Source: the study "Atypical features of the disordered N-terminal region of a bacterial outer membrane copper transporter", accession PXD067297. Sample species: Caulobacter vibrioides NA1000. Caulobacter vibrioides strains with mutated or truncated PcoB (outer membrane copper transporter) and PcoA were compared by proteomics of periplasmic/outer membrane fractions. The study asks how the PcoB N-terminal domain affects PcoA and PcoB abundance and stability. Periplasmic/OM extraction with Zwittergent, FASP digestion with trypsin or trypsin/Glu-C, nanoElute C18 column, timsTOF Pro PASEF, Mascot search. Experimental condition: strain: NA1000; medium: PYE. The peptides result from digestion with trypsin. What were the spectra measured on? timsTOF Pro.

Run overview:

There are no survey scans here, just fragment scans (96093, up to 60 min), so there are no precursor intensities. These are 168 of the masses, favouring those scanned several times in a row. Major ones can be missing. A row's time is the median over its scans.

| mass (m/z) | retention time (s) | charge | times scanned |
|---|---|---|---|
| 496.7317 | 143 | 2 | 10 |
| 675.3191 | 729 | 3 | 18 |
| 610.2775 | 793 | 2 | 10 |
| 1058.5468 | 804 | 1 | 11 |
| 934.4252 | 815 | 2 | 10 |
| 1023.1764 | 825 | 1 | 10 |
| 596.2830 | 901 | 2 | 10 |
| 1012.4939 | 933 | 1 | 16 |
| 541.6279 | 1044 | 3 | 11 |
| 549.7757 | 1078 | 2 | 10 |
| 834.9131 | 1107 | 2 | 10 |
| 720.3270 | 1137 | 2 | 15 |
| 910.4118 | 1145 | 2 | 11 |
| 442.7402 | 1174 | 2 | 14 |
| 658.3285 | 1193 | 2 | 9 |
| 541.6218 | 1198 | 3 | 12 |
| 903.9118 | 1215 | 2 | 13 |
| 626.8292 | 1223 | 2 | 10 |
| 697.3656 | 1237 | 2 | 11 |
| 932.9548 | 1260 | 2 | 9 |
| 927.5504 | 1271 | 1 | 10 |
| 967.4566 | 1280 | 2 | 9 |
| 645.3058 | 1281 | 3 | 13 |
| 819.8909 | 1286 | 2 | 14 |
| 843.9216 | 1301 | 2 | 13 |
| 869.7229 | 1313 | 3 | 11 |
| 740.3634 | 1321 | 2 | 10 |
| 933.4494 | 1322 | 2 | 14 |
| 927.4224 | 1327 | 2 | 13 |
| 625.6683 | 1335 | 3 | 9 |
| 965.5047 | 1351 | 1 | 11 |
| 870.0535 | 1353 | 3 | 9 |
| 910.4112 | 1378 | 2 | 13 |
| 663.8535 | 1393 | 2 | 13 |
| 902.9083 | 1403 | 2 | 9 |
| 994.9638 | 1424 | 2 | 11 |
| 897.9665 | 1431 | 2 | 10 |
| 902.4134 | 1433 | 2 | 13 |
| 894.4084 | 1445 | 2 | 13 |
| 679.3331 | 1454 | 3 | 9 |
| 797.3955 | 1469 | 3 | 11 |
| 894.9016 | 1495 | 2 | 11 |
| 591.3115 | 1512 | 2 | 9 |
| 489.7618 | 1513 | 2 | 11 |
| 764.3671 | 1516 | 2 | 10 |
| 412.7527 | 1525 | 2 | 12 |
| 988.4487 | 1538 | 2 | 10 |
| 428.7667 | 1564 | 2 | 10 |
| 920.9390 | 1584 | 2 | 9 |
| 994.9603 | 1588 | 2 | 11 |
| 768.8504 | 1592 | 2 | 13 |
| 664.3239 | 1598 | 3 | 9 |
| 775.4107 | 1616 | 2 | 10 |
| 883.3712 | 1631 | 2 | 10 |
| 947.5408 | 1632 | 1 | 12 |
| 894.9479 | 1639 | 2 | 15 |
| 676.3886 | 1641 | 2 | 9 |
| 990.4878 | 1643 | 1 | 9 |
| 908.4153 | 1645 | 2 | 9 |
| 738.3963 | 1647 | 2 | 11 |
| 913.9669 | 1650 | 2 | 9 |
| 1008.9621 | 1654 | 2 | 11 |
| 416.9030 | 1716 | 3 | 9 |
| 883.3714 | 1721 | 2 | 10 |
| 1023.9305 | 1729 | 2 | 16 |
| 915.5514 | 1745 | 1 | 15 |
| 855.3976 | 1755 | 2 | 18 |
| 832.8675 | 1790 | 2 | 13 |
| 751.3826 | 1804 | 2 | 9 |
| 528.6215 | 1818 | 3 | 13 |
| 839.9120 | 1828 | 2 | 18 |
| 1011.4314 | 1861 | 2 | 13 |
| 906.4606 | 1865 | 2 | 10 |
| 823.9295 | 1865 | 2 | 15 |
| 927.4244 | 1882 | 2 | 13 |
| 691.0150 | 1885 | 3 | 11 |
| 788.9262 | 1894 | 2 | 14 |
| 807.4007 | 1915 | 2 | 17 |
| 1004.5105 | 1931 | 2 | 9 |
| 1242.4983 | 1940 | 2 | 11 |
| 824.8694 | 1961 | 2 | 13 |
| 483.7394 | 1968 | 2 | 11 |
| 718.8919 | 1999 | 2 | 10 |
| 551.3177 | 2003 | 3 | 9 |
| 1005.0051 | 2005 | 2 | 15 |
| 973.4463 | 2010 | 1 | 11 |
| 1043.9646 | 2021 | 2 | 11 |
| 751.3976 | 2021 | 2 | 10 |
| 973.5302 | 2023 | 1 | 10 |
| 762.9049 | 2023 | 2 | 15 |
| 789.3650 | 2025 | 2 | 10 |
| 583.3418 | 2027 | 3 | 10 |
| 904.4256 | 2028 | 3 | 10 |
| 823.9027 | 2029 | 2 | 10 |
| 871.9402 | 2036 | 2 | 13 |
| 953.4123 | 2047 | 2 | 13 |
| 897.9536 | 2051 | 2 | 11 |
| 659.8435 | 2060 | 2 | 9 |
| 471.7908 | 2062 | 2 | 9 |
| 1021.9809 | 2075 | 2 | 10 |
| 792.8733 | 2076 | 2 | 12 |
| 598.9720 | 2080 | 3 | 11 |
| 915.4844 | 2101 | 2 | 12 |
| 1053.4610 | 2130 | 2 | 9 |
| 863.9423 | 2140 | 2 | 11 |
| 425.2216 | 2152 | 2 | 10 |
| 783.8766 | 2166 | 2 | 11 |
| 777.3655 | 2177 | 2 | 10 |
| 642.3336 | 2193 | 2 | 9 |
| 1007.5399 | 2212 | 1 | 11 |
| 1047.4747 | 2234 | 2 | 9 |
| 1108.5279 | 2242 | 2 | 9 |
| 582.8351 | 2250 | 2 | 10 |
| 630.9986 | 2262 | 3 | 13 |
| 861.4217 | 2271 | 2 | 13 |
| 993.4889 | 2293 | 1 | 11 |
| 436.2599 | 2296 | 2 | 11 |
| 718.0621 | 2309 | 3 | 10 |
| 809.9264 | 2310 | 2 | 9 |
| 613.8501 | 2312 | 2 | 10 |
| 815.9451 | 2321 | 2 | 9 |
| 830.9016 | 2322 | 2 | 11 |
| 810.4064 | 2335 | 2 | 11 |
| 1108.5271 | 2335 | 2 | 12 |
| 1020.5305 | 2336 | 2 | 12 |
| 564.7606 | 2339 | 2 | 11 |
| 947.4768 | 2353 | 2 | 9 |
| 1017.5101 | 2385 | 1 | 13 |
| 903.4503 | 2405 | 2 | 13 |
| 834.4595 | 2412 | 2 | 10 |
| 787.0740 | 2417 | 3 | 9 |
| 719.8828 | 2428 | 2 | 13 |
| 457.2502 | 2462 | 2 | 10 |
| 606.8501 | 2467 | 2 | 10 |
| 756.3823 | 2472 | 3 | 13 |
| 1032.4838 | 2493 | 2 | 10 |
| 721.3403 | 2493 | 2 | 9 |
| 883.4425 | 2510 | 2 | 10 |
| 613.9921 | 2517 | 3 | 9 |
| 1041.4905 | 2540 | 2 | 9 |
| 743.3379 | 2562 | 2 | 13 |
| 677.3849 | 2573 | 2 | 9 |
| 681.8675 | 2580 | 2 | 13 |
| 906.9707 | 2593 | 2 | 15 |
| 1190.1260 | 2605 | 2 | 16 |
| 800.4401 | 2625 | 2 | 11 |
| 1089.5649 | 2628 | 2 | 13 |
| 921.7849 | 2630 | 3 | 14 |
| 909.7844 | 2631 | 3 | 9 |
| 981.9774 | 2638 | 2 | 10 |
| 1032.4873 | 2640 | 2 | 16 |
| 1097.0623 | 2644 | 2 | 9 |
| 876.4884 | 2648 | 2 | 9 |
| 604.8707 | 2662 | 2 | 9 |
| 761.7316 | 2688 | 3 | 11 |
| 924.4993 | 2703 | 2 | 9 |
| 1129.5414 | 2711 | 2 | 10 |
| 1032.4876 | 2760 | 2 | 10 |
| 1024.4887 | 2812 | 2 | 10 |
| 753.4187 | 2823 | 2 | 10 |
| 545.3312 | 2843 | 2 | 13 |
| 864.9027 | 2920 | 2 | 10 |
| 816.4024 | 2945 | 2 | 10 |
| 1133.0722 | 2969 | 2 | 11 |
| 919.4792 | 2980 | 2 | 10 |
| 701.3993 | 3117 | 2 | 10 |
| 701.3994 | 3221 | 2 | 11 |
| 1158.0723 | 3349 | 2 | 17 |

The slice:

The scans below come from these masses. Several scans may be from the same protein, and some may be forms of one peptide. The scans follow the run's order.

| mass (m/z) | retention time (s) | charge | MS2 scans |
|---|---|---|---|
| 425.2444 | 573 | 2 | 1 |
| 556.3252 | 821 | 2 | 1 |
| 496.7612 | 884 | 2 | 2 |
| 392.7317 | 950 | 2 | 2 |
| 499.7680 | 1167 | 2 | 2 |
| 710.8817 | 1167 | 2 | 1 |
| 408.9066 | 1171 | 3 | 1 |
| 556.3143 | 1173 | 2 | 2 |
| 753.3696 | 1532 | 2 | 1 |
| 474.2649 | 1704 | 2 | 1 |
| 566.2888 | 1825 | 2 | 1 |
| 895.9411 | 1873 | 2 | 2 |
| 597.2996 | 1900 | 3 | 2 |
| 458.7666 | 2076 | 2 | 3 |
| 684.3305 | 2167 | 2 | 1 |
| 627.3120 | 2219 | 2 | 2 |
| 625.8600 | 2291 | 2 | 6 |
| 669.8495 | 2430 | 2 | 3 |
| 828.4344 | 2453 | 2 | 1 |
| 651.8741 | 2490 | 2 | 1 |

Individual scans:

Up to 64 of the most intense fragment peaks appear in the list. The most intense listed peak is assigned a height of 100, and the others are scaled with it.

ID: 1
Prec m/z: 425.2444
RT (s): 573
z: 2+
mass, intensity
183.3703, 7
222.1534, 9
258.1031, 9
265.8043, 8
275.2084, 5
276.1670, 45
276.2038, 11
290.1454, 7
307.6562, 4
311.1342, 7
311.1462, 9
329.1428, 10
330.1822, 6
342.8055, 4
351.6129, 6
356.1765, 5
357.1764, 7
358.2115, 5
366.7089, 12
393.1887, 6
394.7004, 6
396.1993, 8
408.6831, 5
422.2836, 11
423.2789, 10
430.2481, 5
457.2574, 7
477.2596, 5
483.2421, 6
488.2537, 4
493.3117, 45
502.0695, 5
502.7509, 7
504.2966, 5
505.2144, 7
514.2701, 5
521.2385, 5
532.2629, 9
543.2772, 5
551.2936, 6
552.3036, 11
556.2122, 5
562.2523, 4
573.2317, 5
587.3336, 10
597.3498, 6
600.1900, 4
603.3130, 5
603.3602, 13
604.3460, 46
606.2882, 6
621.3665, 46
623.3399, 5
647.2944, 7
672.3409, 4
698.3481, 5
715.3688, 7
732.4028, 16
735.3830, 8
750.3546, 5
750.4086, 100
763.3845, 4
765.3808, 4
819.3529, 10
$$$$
Identified fragments: 275.2084 is y2 +KK; 422.2836 is y3 +F; 493.3117 is y4 +A; 621.3665 is y5 +Q; 750.4086 is y6 +E; 357.1764 is b3 +VEQ; 604.3460 is y5-NH3; 732.4028 is y6-H2O; 366.7089 is y6-H2O++; 311.1342 is internal EQA-H2O; 329.1428 is internal EQA
Possible identities:
#1 VEQAFKK (99%)

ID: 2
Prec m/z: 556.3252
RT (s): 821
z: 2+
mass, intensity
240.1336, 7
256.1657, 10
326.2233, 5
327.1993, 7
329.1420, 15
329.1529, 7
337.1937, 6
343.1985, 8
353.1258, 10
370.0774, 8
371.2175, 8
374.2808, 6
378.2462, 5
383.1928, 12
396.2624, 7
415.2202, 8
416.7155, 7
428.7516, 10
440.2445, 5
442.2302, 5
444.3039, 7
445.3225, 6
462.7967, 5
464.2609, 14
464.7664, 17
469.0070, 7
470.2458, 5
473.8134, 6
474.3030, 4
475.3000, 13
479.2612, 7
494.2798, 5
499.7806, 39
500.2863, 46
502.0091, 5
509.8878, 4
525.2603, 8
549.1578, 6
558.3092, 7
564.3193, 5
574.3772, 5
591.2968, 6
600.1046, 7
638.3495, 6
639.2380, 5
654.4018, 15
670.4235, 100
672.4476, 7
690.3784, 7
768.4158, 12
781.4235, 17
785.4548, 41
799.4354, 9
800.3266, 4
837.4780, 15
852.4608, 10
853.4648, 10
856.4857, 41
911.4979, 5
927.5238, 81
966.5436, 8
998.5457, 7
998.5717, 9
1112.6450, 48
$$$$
Identified fragments: 474.3030 is y4; 670.4235 is y6 +PV; 785.4548 is y7 +D; 856.4857 is y8 +A; 428.7516 is y8++; 927.5238 is y9 +A; 464.2609 is y9++; 998.5717 is y10 +A; 499.7806 is y10++; 256.1657 is b3 +IAA; 327.1993 is b4 +A; 442.2302 is b5 +D; 638.3495 is b7 +PV; 837.4780 is b9 +KA; 768.4158 is y7-NH3; 329.1420 is internal AAAD; 383.1928 is internal ADPV; 396.2624 is internal PVKA; 500.2863 is y10++ isotope
Possible identities:
#1 IAAADPVKAQK (99%)

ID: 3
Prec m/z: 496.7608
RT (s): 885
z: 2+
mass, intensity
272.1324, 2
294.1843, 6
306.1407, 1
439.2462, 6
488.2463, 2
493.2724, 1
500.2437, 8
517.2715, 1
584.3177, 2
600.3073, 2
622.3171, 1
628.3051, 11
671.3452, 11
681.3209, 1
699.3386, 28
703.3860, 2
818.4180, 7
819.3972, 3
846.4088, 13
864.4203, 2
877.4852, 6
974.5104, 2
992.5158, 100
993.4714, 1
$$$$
Identified fragments: 493.2724 is y4; 622.3171 is y5 +E; 877.4852 is y7 +RV; 439.2462 is y7++; 272.1324 is b2 +DR; 500.2437 is b4 +VE; 628.3051 is b5 +Q; 699.3386 is b6 +A; 846.4088 is b7 +F; 306.1407 is b5-NH3++; 681.3209 is b6-H2O; 600.3073 is a5; 671.3452 is a6; 488.2463 is p-NH3++; 992.5158 is p
Possible identities:
#1 DRVEQAFK (99%)

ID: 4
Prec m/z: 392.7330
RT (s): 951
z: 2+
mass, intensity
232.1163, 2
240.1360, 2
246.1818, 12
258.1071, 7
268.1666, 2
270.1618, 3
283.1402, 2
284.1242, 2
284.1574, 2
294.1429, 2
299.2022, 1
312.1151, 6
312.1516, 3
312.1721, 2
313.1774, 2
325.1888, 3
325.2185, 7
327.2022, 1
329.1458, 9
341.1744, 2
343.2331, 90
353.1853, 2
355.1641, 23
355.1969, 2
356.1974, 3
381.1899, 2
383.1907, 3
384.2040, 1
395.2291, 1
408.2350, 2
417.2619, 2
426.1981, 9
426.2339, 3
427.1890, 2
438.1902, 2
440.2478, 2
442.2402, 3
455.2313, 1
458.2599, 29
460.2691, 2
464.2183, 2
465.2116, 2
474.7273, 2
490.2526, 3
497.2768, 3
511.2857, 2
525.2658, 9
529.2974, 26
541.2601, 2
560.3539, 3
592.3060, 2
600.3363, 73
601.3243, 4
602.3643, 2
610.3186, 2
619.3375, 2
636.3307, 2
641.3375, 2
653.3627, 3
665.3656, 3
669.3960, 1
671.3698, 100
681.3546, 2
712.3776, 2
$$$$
Compared with scan 2, the neutral mass is about 327.18 Da lighter. The peaks in common include scan 2's b4. Shifted by that mass: scan 2's y6 to 343.2331 (y3 here), y7 to 458.2599 (y4 here), y8 to 529.2974 (y5 here), y9 to 600.3363 (y6 here).
Identified fragments: 246.1818 is y2 +VK; 343.2331 is y3 +P; 458.2599 is y4 +D; 529.2974 is y5 +A; 600.3363 is y6 +A; 671.3698 is y7 +A; 327.2022 is b4; 440.2478 is y4-H2O; 511.2857 is y5-H2O; 653.3627 is y7-H2O; 258.1071 is internal AAD; 284.1242 is internal ADP; 329.1458 is internal AAAD; 383.1907 is internal ADPV
Possible identities:
#1 IAAADPVK (99%)

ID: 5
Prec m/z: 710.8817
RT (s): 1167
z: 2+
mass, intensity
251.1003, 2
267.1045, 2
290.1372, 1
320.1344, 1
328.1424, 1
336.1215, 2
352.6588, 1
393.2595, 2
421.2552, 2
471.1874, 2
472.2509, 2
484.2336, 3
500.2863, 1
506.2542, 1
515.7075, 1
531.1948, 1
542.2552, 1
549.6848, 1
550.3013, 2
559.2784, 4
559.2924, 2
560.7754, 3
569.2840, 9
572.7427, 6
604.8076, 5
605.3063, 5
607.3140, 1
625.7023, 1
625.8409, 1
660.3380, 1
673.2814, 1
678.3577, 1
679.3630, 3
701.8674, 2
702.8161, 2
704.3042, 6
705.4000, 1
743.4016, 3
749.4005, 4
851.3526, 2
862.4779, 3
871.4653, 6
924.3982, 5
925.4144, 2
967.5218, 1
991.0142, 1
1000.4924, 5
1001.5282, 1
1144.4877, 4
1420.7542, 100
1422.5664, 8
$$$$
Identified fragments: 472.2509 is y4; 559.2784 is y5 +S; 743.4016 is y7 +AL; 871.4653 is y9 +GA; 1000.4924 is y10 +E; 569.2840 is y11++ +H; 604.8076 is y12++ +A; 421.2552 is b4; 550.3013 is b5 +E; 607.3140 is b6 +G; 678.3577 is b7 +A; 749.4005 is b8 +A; 862.4779 is b9 +L; 542.2552 is y5-NH3; 560.7754 is y11-NH3++; 660.3380 is b7-H2O; 393.2595 is a4; 701.8674 is p-H2O++; 1420.7542 is p; 605.3063 is y12++ isotope
Possible identities:
#1 VLAHEGAALSPEAR (99%)

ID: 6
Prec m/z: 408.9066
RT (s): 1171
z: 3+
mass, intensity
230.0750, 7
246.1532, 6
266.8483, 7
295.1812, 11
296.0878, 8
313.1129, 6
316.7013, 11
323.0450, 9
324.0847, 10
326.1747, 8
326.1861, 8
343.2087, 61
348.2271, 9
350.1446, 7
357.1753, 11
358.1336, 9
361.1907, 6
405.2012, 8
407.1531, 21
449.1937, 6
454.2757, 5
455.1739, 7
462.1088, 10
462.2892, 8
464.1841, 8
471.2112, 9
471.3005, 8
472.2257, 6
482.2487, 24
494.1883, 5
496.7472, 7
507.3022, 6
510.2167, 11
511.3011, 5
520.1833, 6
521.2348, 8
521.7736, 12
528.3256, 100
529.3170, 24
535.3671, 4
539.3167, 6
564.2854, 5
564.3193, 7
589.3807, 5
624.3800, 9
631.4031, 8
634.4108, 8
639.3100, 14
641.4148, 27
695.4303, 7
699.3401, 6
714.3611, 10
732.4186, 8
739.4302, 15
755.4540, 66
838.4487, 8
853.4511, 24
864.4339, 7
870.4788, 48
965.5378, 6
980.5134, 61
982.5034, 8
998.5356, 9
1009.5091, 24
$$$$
Identified fragments: 246.1532 is y2 +AR; 343.2087 is y3 +P; 471.3005 is y4 +K; 528.3256 is y5 +G; 641.4148 is y6 +L; 755.4540 is y7 +N; 870.4788 is y8 +D; 998.5356 is y9 +Q; 326.1861 is y3-NH3; 454.2757 is y4-NH3; 511.3011 is y5-NH3; 624.3800 is y6-NH3; 853.4511 is y8-NH3; 980.5134 is y9-H2O; 230.0750 is internal DN; 357.1753 is internal LQD; 358.1336 is internal QDN
Possible identities:
#1 LLQDNLGKPAR (99%)

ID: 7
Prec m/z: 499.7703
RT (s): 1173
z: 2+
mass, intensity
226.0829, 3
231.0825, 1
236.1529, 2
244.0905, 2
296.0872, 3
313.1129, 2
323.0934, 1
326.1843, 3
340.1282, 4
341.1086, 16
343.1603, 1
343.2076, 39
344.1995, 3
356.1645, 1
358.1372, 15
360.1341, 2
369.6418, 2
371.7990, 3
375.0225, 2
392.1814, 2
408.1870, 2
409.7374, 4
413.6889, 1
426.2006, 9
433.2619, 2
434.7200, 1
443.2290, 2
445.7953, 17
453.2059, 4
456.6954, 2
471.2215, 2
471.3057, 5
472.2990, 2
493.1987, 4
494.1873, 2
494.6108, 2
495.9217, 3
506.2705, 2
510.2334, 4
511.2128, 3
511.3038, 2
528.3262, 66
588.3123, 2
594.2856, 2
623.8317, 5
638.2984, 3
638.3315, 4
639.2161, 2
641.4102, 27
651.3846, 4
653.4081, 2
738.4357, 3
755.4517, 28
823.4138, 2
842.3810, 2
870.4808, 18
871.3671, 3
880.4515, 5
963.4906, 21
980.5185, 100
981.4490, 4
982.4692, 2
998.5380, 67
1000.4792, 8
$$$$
Relative to scan 6, the neutral mass is about 226.17 Da lighter. The peaks in common include that scan's y3, y4, y5, y6, y7 and y8.
Identified fragments: 343.2076 is y3 +PAR; 471.3057 is y4 +K; 236.1529 is y4++; 528.3262 is y5 +G; 641.4102 is y6 +L; 755.4517 is y7 +N; 870.4808 is y8 +D; 244.0905 is b2 +QD; 358.1372 is b3 +N; 471.2215 is b4 +L; 326.1843 is y3-NH3; 511.3038 is y5-NH3; 738.4357 is y7-NH3; 226.0829 is b2-H2O; 340.1282 is b3-H2O; 341.1086 is b3-NH3; 453.2059 is b4-H2O; 510.2334 is b5-H2O; 511.2128 is b5-NH3; 638.3315 is b6-H2O; 443.2290 is a4; 998.5380 is p; 343.1603 is internal DNL
Possible identities:
#1 QDNLGKPAR (99%)

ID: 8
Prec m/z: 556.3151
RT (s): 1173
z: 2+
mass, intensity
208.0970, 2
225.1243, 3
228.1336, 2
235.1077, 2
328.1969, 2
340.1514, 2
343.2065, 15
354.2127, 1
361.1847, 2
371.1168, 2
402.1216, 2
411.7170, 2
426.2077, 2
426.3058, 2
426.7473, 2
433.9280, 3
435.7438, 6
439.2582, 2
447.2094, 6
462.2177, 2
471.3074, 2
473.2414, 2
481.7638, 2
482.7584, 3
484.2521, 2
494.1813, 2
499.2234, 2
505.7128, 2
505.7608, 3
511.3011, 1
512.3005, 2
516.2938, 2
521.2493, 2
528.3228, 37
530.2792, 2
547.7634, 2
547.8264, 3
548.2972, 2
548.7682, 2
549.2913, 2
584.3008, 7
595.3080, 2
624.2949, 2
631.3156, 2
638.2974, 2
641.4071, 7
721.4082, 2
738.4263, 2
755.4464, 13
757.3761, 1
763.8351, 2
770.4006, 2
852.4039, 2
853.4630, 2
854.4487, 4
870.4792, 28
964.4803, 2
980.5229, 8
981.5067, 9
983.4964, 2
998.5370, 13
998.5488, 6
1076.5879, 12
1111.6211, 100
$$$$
Relative to scan 6, this peptide measures about 113.08 Da lighter. Recurring here: that scan's y3, y4, y5, y6, y7, y8 and y9.
Identified fragments: 343.2065 is y3 +PAR; 471.3074 is y4 +K; 528.3228 is y5 +G; 641.4071 is y6 +L; 755.4464 is y7 +N; 870.4792 is y8 +D; 435.7438 is y8++; 998.5370 is y9 +Q; 584.3008 is b5; 511.3011 is y5-NH3; 738.4263 is y7-NH3; 853.4630 is y8-NH3; 980.5229 is y9-H2O; 981.5067 is y9-NH3; 225.1243 is b2-NH3; 340.1514 is b3-NH3; 624.2949 is b6-NH3; 1111.6211 is p; 228.1336 is internal NL; 354.2127 is internal GKPA
Possible identities:
#1 LQDNLGKPAR (99%)

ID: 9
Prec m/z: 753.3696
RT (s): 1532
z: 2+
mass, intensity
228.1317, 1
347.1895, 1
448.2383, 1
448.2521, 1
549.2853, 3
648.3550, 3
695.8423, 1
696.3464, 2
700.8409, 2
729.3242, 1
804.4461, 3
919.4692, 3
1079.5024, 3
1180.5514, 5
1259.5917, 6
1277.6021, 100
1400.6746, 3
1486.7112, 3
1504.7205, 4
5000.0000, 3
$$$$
Identified fragments: 347.1895 is y3 +AEK; 448.2383 is y4 +T; 549.2853 is y5 +T; 648.3550 is y6 +V; 804.4461 is y8 +GV; 919.4692 is y9 +D; 1079.5024 is y10 +C[+57.0215]; 1180.5514 is y11 +T; 1277.6021 is y12 +P; 695.8423 is y13++ +L; 228.1317 is b2 +NL; 1259.5917 is y12-H2O; 1504.7205 is p; 696.3464 is y13++ isotope
Possible identities:
#1 NLPTC[+57.0215]DGVVTTAEK isolated at M+1 (90%)

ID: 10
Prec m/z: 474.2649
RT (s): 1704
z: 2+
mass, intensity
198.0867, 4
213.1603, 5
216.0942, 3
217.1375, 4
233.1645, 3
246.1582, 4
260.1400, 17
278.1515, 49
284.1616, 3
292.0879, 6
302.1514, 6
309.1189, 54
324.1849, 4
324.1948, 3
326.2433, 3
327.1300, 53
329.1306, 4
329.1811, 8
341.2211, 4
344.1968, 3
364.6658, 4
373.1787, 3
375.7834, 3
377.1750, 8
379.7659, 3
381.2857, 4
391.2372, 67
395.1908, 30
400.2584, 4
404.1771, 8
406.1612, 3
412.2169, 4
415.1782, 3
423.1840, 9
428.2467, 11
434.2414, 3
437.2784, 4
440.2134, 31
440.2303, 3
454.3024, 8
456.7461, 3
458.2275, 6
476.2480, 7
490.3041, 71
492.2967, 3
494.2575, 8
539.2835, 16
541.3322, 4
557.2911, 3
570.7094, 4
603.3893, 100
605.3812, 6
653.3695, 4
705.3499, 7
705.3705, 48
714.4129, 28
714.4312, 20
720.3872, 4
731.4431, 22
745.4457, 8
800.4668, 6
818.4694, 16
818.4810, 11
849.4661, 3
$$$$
Identified fragments: 278.1515 is y2 +MK; 391.2372 is y3 +I; 490.3041 is y4 +V; 603.3893 is y5 +L; 731.4431 is y6 +Q; 818.4810 is y7 +S; 458.2275 is b4; 557.2911 is b5 +V; 260.1400 is y2-H2O; 714.4129 is y6-NH3; 800.4668 is y7-H2O; 327.1300 is b3-H2O; 440.2134 is b4-H2O; 539.2835 is b5-H2O; 213.1603 is internal LV; 326.2433 is internal LVI; 329.1811 is internal SQL; 344.1968 is internal VIM; 428.2467 is internal SQLV; 454.3024 is internal QLVI
Possible identities:
#1 ESQLVIMK (99%)

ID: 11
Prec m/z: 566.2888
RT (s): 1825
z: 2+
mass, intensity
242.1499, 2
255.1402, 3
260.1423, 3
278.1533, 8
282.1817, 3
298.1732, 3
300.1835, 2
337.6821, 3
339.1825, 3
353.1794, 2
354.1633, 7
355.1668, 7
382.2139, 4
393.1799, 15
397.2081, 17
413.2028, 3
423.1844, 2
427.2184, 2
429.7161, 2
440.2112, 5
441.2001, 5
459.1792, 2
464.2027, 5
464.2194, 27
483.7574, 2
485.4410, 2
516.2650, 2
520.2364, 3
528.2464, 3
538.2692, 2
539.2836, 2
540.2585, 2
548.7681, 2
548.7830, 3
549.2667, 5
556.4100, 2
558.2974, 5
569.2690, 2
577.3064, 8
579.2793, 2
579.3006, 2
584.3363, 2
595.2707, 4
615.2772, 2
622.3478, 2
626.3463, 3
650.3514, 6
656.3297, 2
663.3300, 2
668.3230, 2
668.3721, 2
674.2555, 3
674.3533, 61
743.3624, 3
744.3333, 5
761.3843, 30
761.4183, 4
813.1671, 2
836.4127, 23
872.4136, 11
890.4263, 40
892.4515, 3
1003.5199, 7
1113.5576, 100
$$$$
Identified fragments: 278.1533 is y2 +MK; 393.1799 is y3 +D; 464.2194 is y4 +A; 577.3064 is y5 +I; 674.3533 is y6 +P; 337.6821 is y6++; 761.3843 is y7 +S; 890.4263 is y8 +E; 1003.5199 is y9 +I; 242.1499 is b2 +QI; 668.3721 is b6; 260.1423 is y2-H2O; 743.3624 is y7-H2O; 872.4136 is y8-H2O; 353.1794 is b3-H2O; 354.1633 is b3-NH3; 440.2112 is b4-H2O; 441.2001 is b4-NH3; 650.3514 is b6-H2O; 836.4127 is b8-H2O; 282.1817 is internal PIA; 397.2081 is internal PIAD; 427.2184 is internal IESP; 528.2464 is internal PIADM
Possible identities:
#1 QIESPIADMK (99%)

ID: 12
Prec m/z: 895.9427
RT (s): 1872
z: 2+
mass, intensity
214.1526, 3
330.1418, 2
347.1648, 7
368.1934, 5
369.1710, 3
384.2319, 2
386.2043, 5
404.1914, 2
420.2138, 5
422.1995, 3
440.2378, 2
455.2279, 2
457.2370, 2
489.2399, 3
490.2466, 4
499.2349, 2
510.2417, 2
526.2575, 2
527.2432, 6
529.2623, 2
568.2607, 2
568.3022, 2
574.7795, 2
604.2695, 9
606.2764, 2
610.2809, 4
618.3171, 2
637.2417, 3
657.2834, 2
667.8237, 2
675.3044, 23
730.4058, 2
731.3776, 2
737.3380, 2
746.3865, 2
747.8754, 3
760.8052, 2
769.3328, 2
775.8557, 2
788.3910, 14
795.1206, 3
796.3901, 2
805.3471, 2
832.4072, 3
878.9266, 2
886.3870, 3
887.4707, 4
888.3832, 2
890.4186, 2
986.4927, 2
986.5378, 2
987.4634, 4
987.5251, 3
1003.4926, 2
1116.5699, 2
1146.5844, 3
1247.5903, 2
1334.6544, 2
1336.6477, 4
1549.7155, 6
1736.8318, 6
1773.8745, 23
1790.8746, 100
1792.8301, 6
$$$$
Identified fragments: 347.1648 is y3 +N[+0.9840]GR; 489.2399 is y5 +AA; 604.2695 is y6 +D; 675.3044 is y7 +A; 788.3910 is y8 +I; 887.4707 is y9 +V; 986.5378 is y10 +V; 1247.5903 is y12 +TC[+57.0215]; 1334.6544 is y13 +S; 667.8237 is y13++; 1549.7155 is y16 +GSA; 386.2043 is b4; 457.2370 is b5 +A; 805.3471 is b8 +STC[+57.0215]; 1003.4926 is b10 +VV; 1116.5699 is b11 +I; 330.1418 is y3-NH3; 657.2834 is y7-H2O; 368.1934 is b4-H2O; 369.1710 is b4-NH3; 526.2575 is b6-H2O; 527.2432 is b6-NH3; 214.1526 is a2; 1790.8746 is p
Possible identities:
#1 QIGSASTC[+57.0215]VVIADAAN[+0.9840]GR (90%)

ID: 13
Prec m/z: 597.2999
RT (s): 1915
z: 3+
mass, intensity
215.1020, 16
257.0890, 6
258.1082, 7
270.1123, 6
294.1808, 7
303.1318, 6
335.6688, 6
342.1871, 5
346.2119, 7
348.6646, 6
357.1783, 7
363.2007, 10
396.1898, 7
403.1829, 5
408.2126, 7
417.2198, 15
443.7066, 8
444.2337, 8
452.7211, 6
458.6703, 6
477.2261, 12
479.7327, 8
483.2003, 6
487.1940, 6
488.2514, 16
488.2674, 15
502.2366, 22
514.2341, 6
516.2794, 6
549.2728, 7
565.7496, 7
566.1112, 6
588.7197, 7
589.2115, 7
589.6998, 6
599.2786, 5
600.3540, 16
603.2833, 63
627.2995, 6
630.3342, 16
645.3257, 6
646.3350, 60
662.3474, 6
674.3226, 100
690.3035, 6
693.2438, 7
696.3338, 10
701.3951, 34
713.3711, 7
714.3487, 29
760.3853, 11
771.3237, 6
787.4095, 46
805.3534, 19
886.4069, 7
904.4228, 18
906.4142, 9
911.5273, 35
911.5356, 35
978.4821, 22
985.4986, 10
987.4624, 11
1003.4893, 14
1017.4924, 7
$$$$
Relative to scan 12, this peptide measures about 0.99 Da lighter. The peaks in common include that scan's b8 and b10. Shifted by that mass: scan 12's y5 to 488.2514, y6 to 603.2833, y7 to 674.3226, y8 to 787.4095.
Identified fragments: 417.2198 is y4; 488.2514 is y5 +A; 603.2833 is y6 +D; 674.3226 is y7 +A; 787.4095 is y8 +I; 645.3257 is b7; 805.3534 is b8 +C[+57.0215]; 904.4228 is b9 +V; 1003.4893 is b10 +V; 627.2995 is b7-H2O; 886.4069 is b9-H2O; 258.1082 is internal ADA; 303.1318 is internal GSAS
Possible identities:
#1 QIGSASTC[+57.0215]VVIADAANGR (90%)

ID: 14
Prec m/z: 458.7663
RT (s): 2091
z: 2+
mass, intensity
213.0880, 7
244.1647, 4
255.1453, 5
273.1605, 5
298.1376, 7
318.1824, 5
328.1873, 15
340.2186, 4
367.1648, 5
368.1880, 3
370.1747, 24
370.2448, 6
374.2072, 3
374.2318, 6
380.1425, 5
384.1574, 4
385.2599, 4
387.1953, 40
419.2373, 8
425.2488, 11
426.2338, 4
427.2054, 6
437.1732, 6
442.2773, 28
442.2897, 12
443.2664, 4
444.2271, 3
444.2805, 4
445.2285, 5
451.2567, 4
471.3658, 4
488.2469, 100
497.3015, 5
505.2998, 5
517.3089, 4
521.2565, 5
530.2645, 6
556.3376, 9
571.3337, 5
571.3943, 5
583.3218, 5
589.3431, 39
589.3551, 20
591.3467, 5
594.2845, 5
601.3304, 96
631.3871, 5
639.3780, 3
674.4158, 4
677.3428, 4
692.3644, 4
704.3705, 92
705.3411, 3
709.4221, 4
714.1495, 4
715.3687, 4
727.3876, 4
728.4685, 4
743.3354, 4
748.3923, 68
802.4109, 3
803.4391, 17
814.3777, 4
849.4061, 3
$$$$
Identified fragments: 442.2773 is y4; 589.3431 is y5 +F; 704.3705 is y6 +D; 803.4391 is y7 +V; 328.1873 is b3 +LVD; 425.2488 is y4-NH3
Possible identities:
#1 LVDFPAVR (99%)

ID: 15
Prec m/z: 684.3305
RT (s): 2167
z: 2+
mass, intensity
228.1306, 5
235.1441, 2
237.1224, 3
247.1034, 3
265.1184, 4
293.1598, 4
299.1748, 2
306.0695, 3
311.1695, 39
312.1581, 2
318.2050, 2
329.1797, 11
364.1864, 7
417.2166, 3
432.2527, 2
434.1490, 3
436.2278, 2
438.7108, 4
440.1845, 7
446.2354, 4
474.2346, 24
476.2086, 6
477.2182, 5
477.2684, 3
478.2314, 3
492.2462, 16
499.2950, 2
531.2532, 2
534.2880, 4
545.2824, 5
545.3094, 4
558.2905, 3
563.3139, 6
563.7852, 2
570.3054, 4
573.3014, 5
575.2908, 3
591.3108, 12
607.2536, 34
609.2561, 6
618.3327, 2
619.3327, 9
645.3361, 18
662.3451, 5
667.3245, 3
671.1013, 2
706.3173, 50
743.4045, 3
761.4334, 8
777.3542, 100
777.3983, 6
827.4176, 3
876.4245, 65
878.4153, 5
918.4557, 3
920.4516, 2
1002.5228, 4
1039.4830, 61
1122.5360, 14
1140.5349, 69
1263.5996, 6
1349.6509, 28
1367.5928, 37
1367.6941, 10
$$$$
Identified fragments: 476.2086 is y4; 607.2536 is y5 +M; 706.3173 is y6 +V; 777.3542 is y7 +A; 876.4245 is y8 +V; 438.7108 is y8++; 1039.4830 is y9 +Y; 1140.5349 is y10 +T; 228.1306 is b2 +NL; 329.1797 is b3 +T; 492.2462 is b4 +Y; 591.3108 is b5 +V; 662.3451 is b6 +A; 761.4334 is b7 +V; 1122.5360 is y10-H2O; 311.1695 is b3-H2O; 312.1581 is b3-NH3; 474.2346 is b4-H2O; 573.3014 is b5-H2O; 645.3361 is b6-NH3; 743.4045 is b7-H2O; 563.3139 is a5; 237.1224 is internal TY-CO; 265.1184 is internal TY; 364.1864 is internal TYV; 477.2684 is internal LTYV
Possible identities:
#1 NLTYVAVMEGDR (99%)

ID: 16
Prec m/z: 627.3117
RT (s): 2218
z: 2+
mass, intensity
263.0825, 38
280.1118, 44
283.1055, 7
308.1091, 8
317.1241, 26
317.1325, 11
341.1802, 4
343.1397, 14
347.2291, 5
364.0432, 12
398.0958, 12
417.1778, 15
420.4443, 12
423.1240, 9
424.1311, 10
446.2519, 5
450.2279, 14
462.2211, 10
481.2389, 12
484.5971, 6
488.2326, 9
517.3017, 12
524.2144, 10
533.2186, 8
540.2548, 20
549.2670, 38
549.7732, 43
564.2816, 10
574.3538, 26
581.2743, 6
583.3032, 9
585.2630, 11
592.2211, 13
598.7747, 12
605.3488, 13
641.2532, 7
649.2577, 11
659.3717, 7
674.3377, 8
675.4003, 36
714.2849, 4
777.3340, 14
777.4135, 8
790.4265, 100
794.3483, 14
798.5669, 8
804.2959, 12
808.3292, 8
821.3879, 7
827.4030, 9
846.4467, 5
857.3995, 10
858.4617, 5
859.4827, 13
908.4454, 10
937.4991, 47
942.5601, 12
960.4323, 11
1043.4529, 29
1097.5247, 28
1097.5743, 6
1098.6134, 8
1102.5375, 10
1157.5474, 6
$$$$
Identified fragments: 347.2291 is y3 +SIK; 574.3538 is y6 +GGI; 675.4003 is y7 +T; 790.4265 is y8 +D; 937.4991 is y9 +F; 1097.5247 is y10 +C[+57.0215]; 549.2670 is y10++; 317.1241 is b3 +GVC[+57.0215]; 549.7732 is y10++ isotope
Possible identities:
#1 GVC[+57.0215]FDTGGISIK (99%)

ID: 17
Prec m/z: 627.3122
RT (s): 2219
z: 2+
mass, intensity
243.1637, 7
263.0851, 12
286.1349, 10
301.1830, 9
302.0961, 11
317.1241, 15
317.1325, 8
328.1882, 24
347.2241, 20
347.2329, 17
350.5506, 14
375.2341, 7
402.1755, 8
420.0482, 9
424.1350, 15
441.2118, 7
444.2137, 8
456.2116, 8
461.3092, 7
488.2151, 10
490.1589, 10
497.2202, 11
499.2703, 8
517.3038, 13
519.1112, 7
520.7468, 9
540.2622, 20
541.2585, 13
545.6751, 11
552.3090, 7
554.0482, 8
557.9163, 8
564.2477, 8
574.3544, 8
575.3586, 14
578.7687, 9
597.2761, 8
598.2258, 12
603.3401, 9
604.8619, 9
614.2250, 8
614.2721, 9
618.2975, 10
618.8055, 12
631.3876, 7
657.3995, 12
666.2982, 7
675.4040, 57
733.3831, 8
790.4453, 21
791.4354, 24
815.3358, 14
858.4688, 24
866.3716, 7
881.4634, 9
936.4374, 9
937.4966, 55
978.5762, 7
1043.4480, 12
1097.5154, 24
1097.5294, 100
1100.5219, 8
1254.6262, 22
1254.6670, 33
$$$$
Same precursor as scan 16 and at about the same time. Shared peaks include that scan's b3, y3, y6, y7, y9 and y10.
Identified fragments: 347.2329 is y3 +SIK; 574.3544 is y6 +GGI; 675.4040 is y7 +T; 937.4966 is y9 +FD; 1097.5294 is y10 +C[+57.0215]; 317.1241 is b3 +GVC[+57.0215]; 657.3995 is y7-H2O; 540.2622 is y10-H2O++; 618.2975 is p-H2O++; 618.8055 is p-NH3++
Possible identities:
#1 GVC[+57.0215]FDTGGISIK (99%)

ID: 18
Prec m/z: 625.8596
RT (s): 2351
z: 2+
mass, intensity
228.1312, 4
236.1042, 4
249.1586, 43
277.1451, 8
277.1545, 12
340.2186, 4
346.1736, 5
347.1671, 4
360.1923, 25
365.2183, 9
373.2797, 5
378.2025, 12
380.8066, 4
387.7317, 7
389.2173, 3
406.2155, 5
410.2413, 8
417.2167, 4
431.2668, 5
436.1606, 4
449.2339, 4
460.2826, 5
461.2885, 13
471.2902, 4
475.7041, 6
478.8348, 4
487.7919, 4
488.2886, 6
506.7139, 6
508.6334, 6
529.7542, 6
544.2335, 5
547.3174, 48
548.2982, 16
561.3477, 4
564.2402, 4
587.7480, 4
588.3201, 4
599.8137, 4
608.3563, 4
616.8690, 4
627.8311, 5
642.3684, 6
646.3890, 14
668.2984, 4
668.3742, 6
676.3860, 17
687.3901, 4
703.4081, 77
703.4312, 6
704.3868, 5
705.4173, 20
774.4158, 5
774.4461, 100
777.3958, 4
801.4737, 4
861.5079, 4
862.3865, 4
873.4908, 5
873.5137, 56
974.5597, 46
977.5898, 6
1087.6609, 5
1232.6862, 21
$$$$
Identified fragments: 460.2826 is y4; 547.3174 is y5 +S; 646.3890 is y6 +V; 703.4081 is y7 +G; 774.4461 is y8 +A; 387.7317 is y8++; 873.5137 is y9 +V; 974.5597 is y10 +T; 487.7919 is y10++; 1087.6609 is y11 +L; 277.1545 is b2 +YL; 378.2025 is b3 +T; 548.2982 is b5 +VA; 704.3868 is b7 +GV; 360.1923 is b3-H2O; 249.1586 is a2
Possible identities:
#1 YLTVAGVSALTR (99%)

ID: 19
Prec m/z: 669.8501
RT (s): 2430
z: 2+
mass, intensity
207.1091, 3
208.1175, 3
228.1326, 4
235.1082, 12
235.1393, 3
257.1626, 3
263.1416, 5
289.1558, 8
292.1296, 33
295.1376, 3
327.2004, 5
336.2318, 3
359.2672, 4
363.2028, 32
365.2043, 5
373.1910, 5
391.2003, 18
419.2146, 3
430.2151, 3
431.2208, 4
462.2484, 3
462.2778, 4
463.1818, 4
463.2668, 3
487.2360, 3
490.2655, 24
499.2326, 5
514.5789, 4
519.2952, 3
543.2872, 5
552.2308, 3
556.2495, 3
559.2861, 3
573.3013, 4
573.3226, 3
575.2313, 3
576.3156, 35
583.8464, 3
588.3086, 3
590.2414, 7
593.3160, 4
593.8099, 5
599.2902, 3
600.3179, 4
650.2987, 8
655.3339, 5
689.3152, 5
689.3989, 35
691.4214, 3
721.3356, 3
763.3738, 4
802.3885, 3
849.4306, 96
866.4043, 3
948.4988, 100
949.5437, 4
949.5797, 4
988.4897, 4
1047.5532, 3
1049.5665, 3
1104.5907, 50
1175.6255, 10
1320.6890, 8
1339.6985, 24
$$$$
Identified fragments: 359.2672 is y3 +VIK; 519.2952 is y4 +C[+57.0215]; 576.3156 is y5 +G; 689.3989 is y6 +L; 849.4306 is y7 +C[+57.0215]; 948.4988 is y8 +V; 1047.5532 is y9 +V; 1104.5907 is y10 +G; 1175.6255 is y11 +A; 588.3086 is y11++; 235.1082 is b2 +YA; 292.1296 is b3 +G; 391.2003 is b4 +V; 490.2655 is b5 +V; 650.2987 is b6 +C[+57.0215]; 763.3738 is b7 +L; 559.2861 is y5-NH3; 373.1910 is b4-H2O; 802.3885 is b8-H2O; 207.1091 is a2; 363.2028 is a4; 228.1326 is internal AGV; 327.2004 is internal AGVV
Possible identities:
#1 YAGVVC[+57.0215]LGC[+57.0215]VIK (99%)

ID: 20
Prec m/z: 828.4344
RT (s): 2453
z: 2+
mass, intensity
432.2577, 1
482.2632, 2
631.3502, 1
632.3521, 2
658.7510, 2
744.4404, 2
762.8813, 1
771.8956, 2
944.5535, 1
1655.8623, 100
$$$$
Identified fragments: 432.2577 is y4; 631.3502 is y6 +AQ; 744.4404 is y7 +L; 944.5535 is y9 +TV; 771.8956 is y15++; 482.2632 is b5; 762.8813 is y15-H2O++; 1655.8623 is p
Possible identities:
#1 LPDGVDDTVLAQSIGR (90%)

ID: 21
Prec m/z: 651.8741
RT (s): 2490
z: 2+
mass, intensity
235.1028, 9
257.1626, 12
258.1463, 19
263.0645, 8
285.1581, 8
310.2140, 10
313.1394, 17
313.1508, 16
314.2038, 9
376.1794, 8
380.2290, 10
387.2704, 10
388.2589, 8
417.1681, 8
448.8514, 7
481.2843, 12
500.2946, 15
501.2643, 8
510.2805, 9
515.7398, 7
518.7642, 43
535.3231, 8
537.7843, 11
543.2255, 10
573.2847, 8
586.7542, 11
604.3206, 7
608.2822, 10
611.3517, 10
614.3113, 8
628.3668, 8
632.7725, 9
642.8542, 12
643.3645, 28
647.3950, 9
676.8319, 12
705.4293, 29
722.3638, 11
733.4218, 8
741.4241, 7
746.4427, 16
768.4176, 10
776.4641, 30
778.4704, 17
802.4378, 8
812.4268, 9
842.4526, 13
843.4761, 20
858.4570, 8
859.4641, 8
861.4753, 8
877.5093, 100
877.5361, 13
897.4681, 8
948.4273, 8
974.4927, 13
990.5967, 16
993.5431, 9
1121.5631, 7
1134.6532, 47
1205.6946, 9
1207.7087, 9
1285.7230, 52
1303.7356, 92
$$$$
Identified fragments: 388.2589 is y3 +LQK; 535.3231 is y4 +F; 705.4293 is y6 +GL; 776.4641 is y7 +A; 877.5093 is y8 +T; 990.5967 is y9 +I; 1134.6532 is y11 +GS; 1205.6946 is y12 +A; 313.1508 is b4; 768.4176 is b9; 257.1626 is y2-H2O; 258.1463 is y2-NH3; 380.2290 is y7-NH3++; 285.1581 is a4; 643.3645 is p-NH3++
Possible identities:
#1 PAGSITAGLFLQK (99%)

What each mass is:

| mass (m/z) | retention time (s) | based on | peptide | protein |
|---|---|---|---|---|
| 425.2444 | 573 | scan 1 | VEQAFKK | Lipoprotein (A0A0H3CBX8) |
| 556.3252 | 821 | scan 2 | IAAADPVKAQK | pepA |
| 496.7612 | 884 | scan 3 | DRVEQAFK | Lipoprotein (A0A0H3CBX8) |
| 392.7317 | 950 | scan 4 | IAAADPVK | pepA |
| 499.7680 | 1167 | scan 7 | QDNLGKPAR | Lipoprotein (A0A0H3CBX8) |
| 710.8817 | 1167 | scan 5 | VLAHEGAALSPEAR | pepA |
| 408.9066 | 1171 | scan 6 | LLQDNLGKPAR | Lipoprotein (A0A0H3CBX8) |
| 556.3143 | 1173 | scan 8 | LQDNLGKPAR | Lipoprotein (A0A0H3CBX8) |
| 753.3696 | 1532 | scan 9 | NLPTC[+57.0215]DGVVTTAEK isolated at M+1 | Lipoprotein (A0A0H3CBX8) |
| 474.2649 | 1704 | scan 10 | ESQLVIMK | pepA |
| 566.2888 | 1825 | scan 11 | QIESPIADMK | pepA |
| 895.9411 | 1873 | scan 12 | QIGSASTC[+57.0215]VVIADAAN[+0.9840]GR | Lipoprotein (A0A0H3CBX8) |
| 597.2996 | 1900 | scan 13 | QIGSASTC[+57.0215]VVIADAANGR | Lipoprotein (A0A0H3CBX8) |
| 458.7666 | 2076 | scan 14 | LVDFPAVR | a variant or close relative of DUF2939 domain-containing protein (A0A0H3CA78) |
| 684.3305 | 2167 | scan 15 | NLTYVAVMEGDR | Lipoprotein (A0A0H3CBX8) |
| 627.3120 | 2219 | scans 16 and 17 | GVC[+57.0215]FDTGGISIK | pepA |
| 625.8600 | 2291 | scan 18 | YLTVAGVSALTR | DUF2939 domain-containing protein (A0A0H3CA78) |
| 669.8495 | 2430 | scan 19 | YAGVVC[+57.0215]LGC[+57.0215]VIK | ribH1 |
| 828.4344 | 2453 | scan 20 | LPDGVDDTVLAQSIGR | Lipoprotein (A0A0H3CBX8) |
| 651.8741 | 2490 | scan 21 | PAGSITAGLFLQK | pepA |

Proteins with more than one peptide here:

- Scans 1, 3, 6, 7, 8, 9, 12, 13, 15 and 20: 9 peptides of Lipoprotein (CCNA_02379, A0A0H3CBX8). These scans cover residues 26-59, 73-97, 128-139 and 148-156 of its 159 residues.
- Scans 2, 4, 5, 10, 11, 16, 17 and 21: 7 peptides of Probable cytosol aminopeptidase (pepA, Q9A7M9). These scans cover residues 20-33, 153-163, 234-241, 259-270, 418-427 and 433-445 of its 493 residues.
- Scans 14 and 18: 2 peptides of DUF2939 domain-containing protein (CCNA_02608, A0A0H3CA78) or of its close relatives.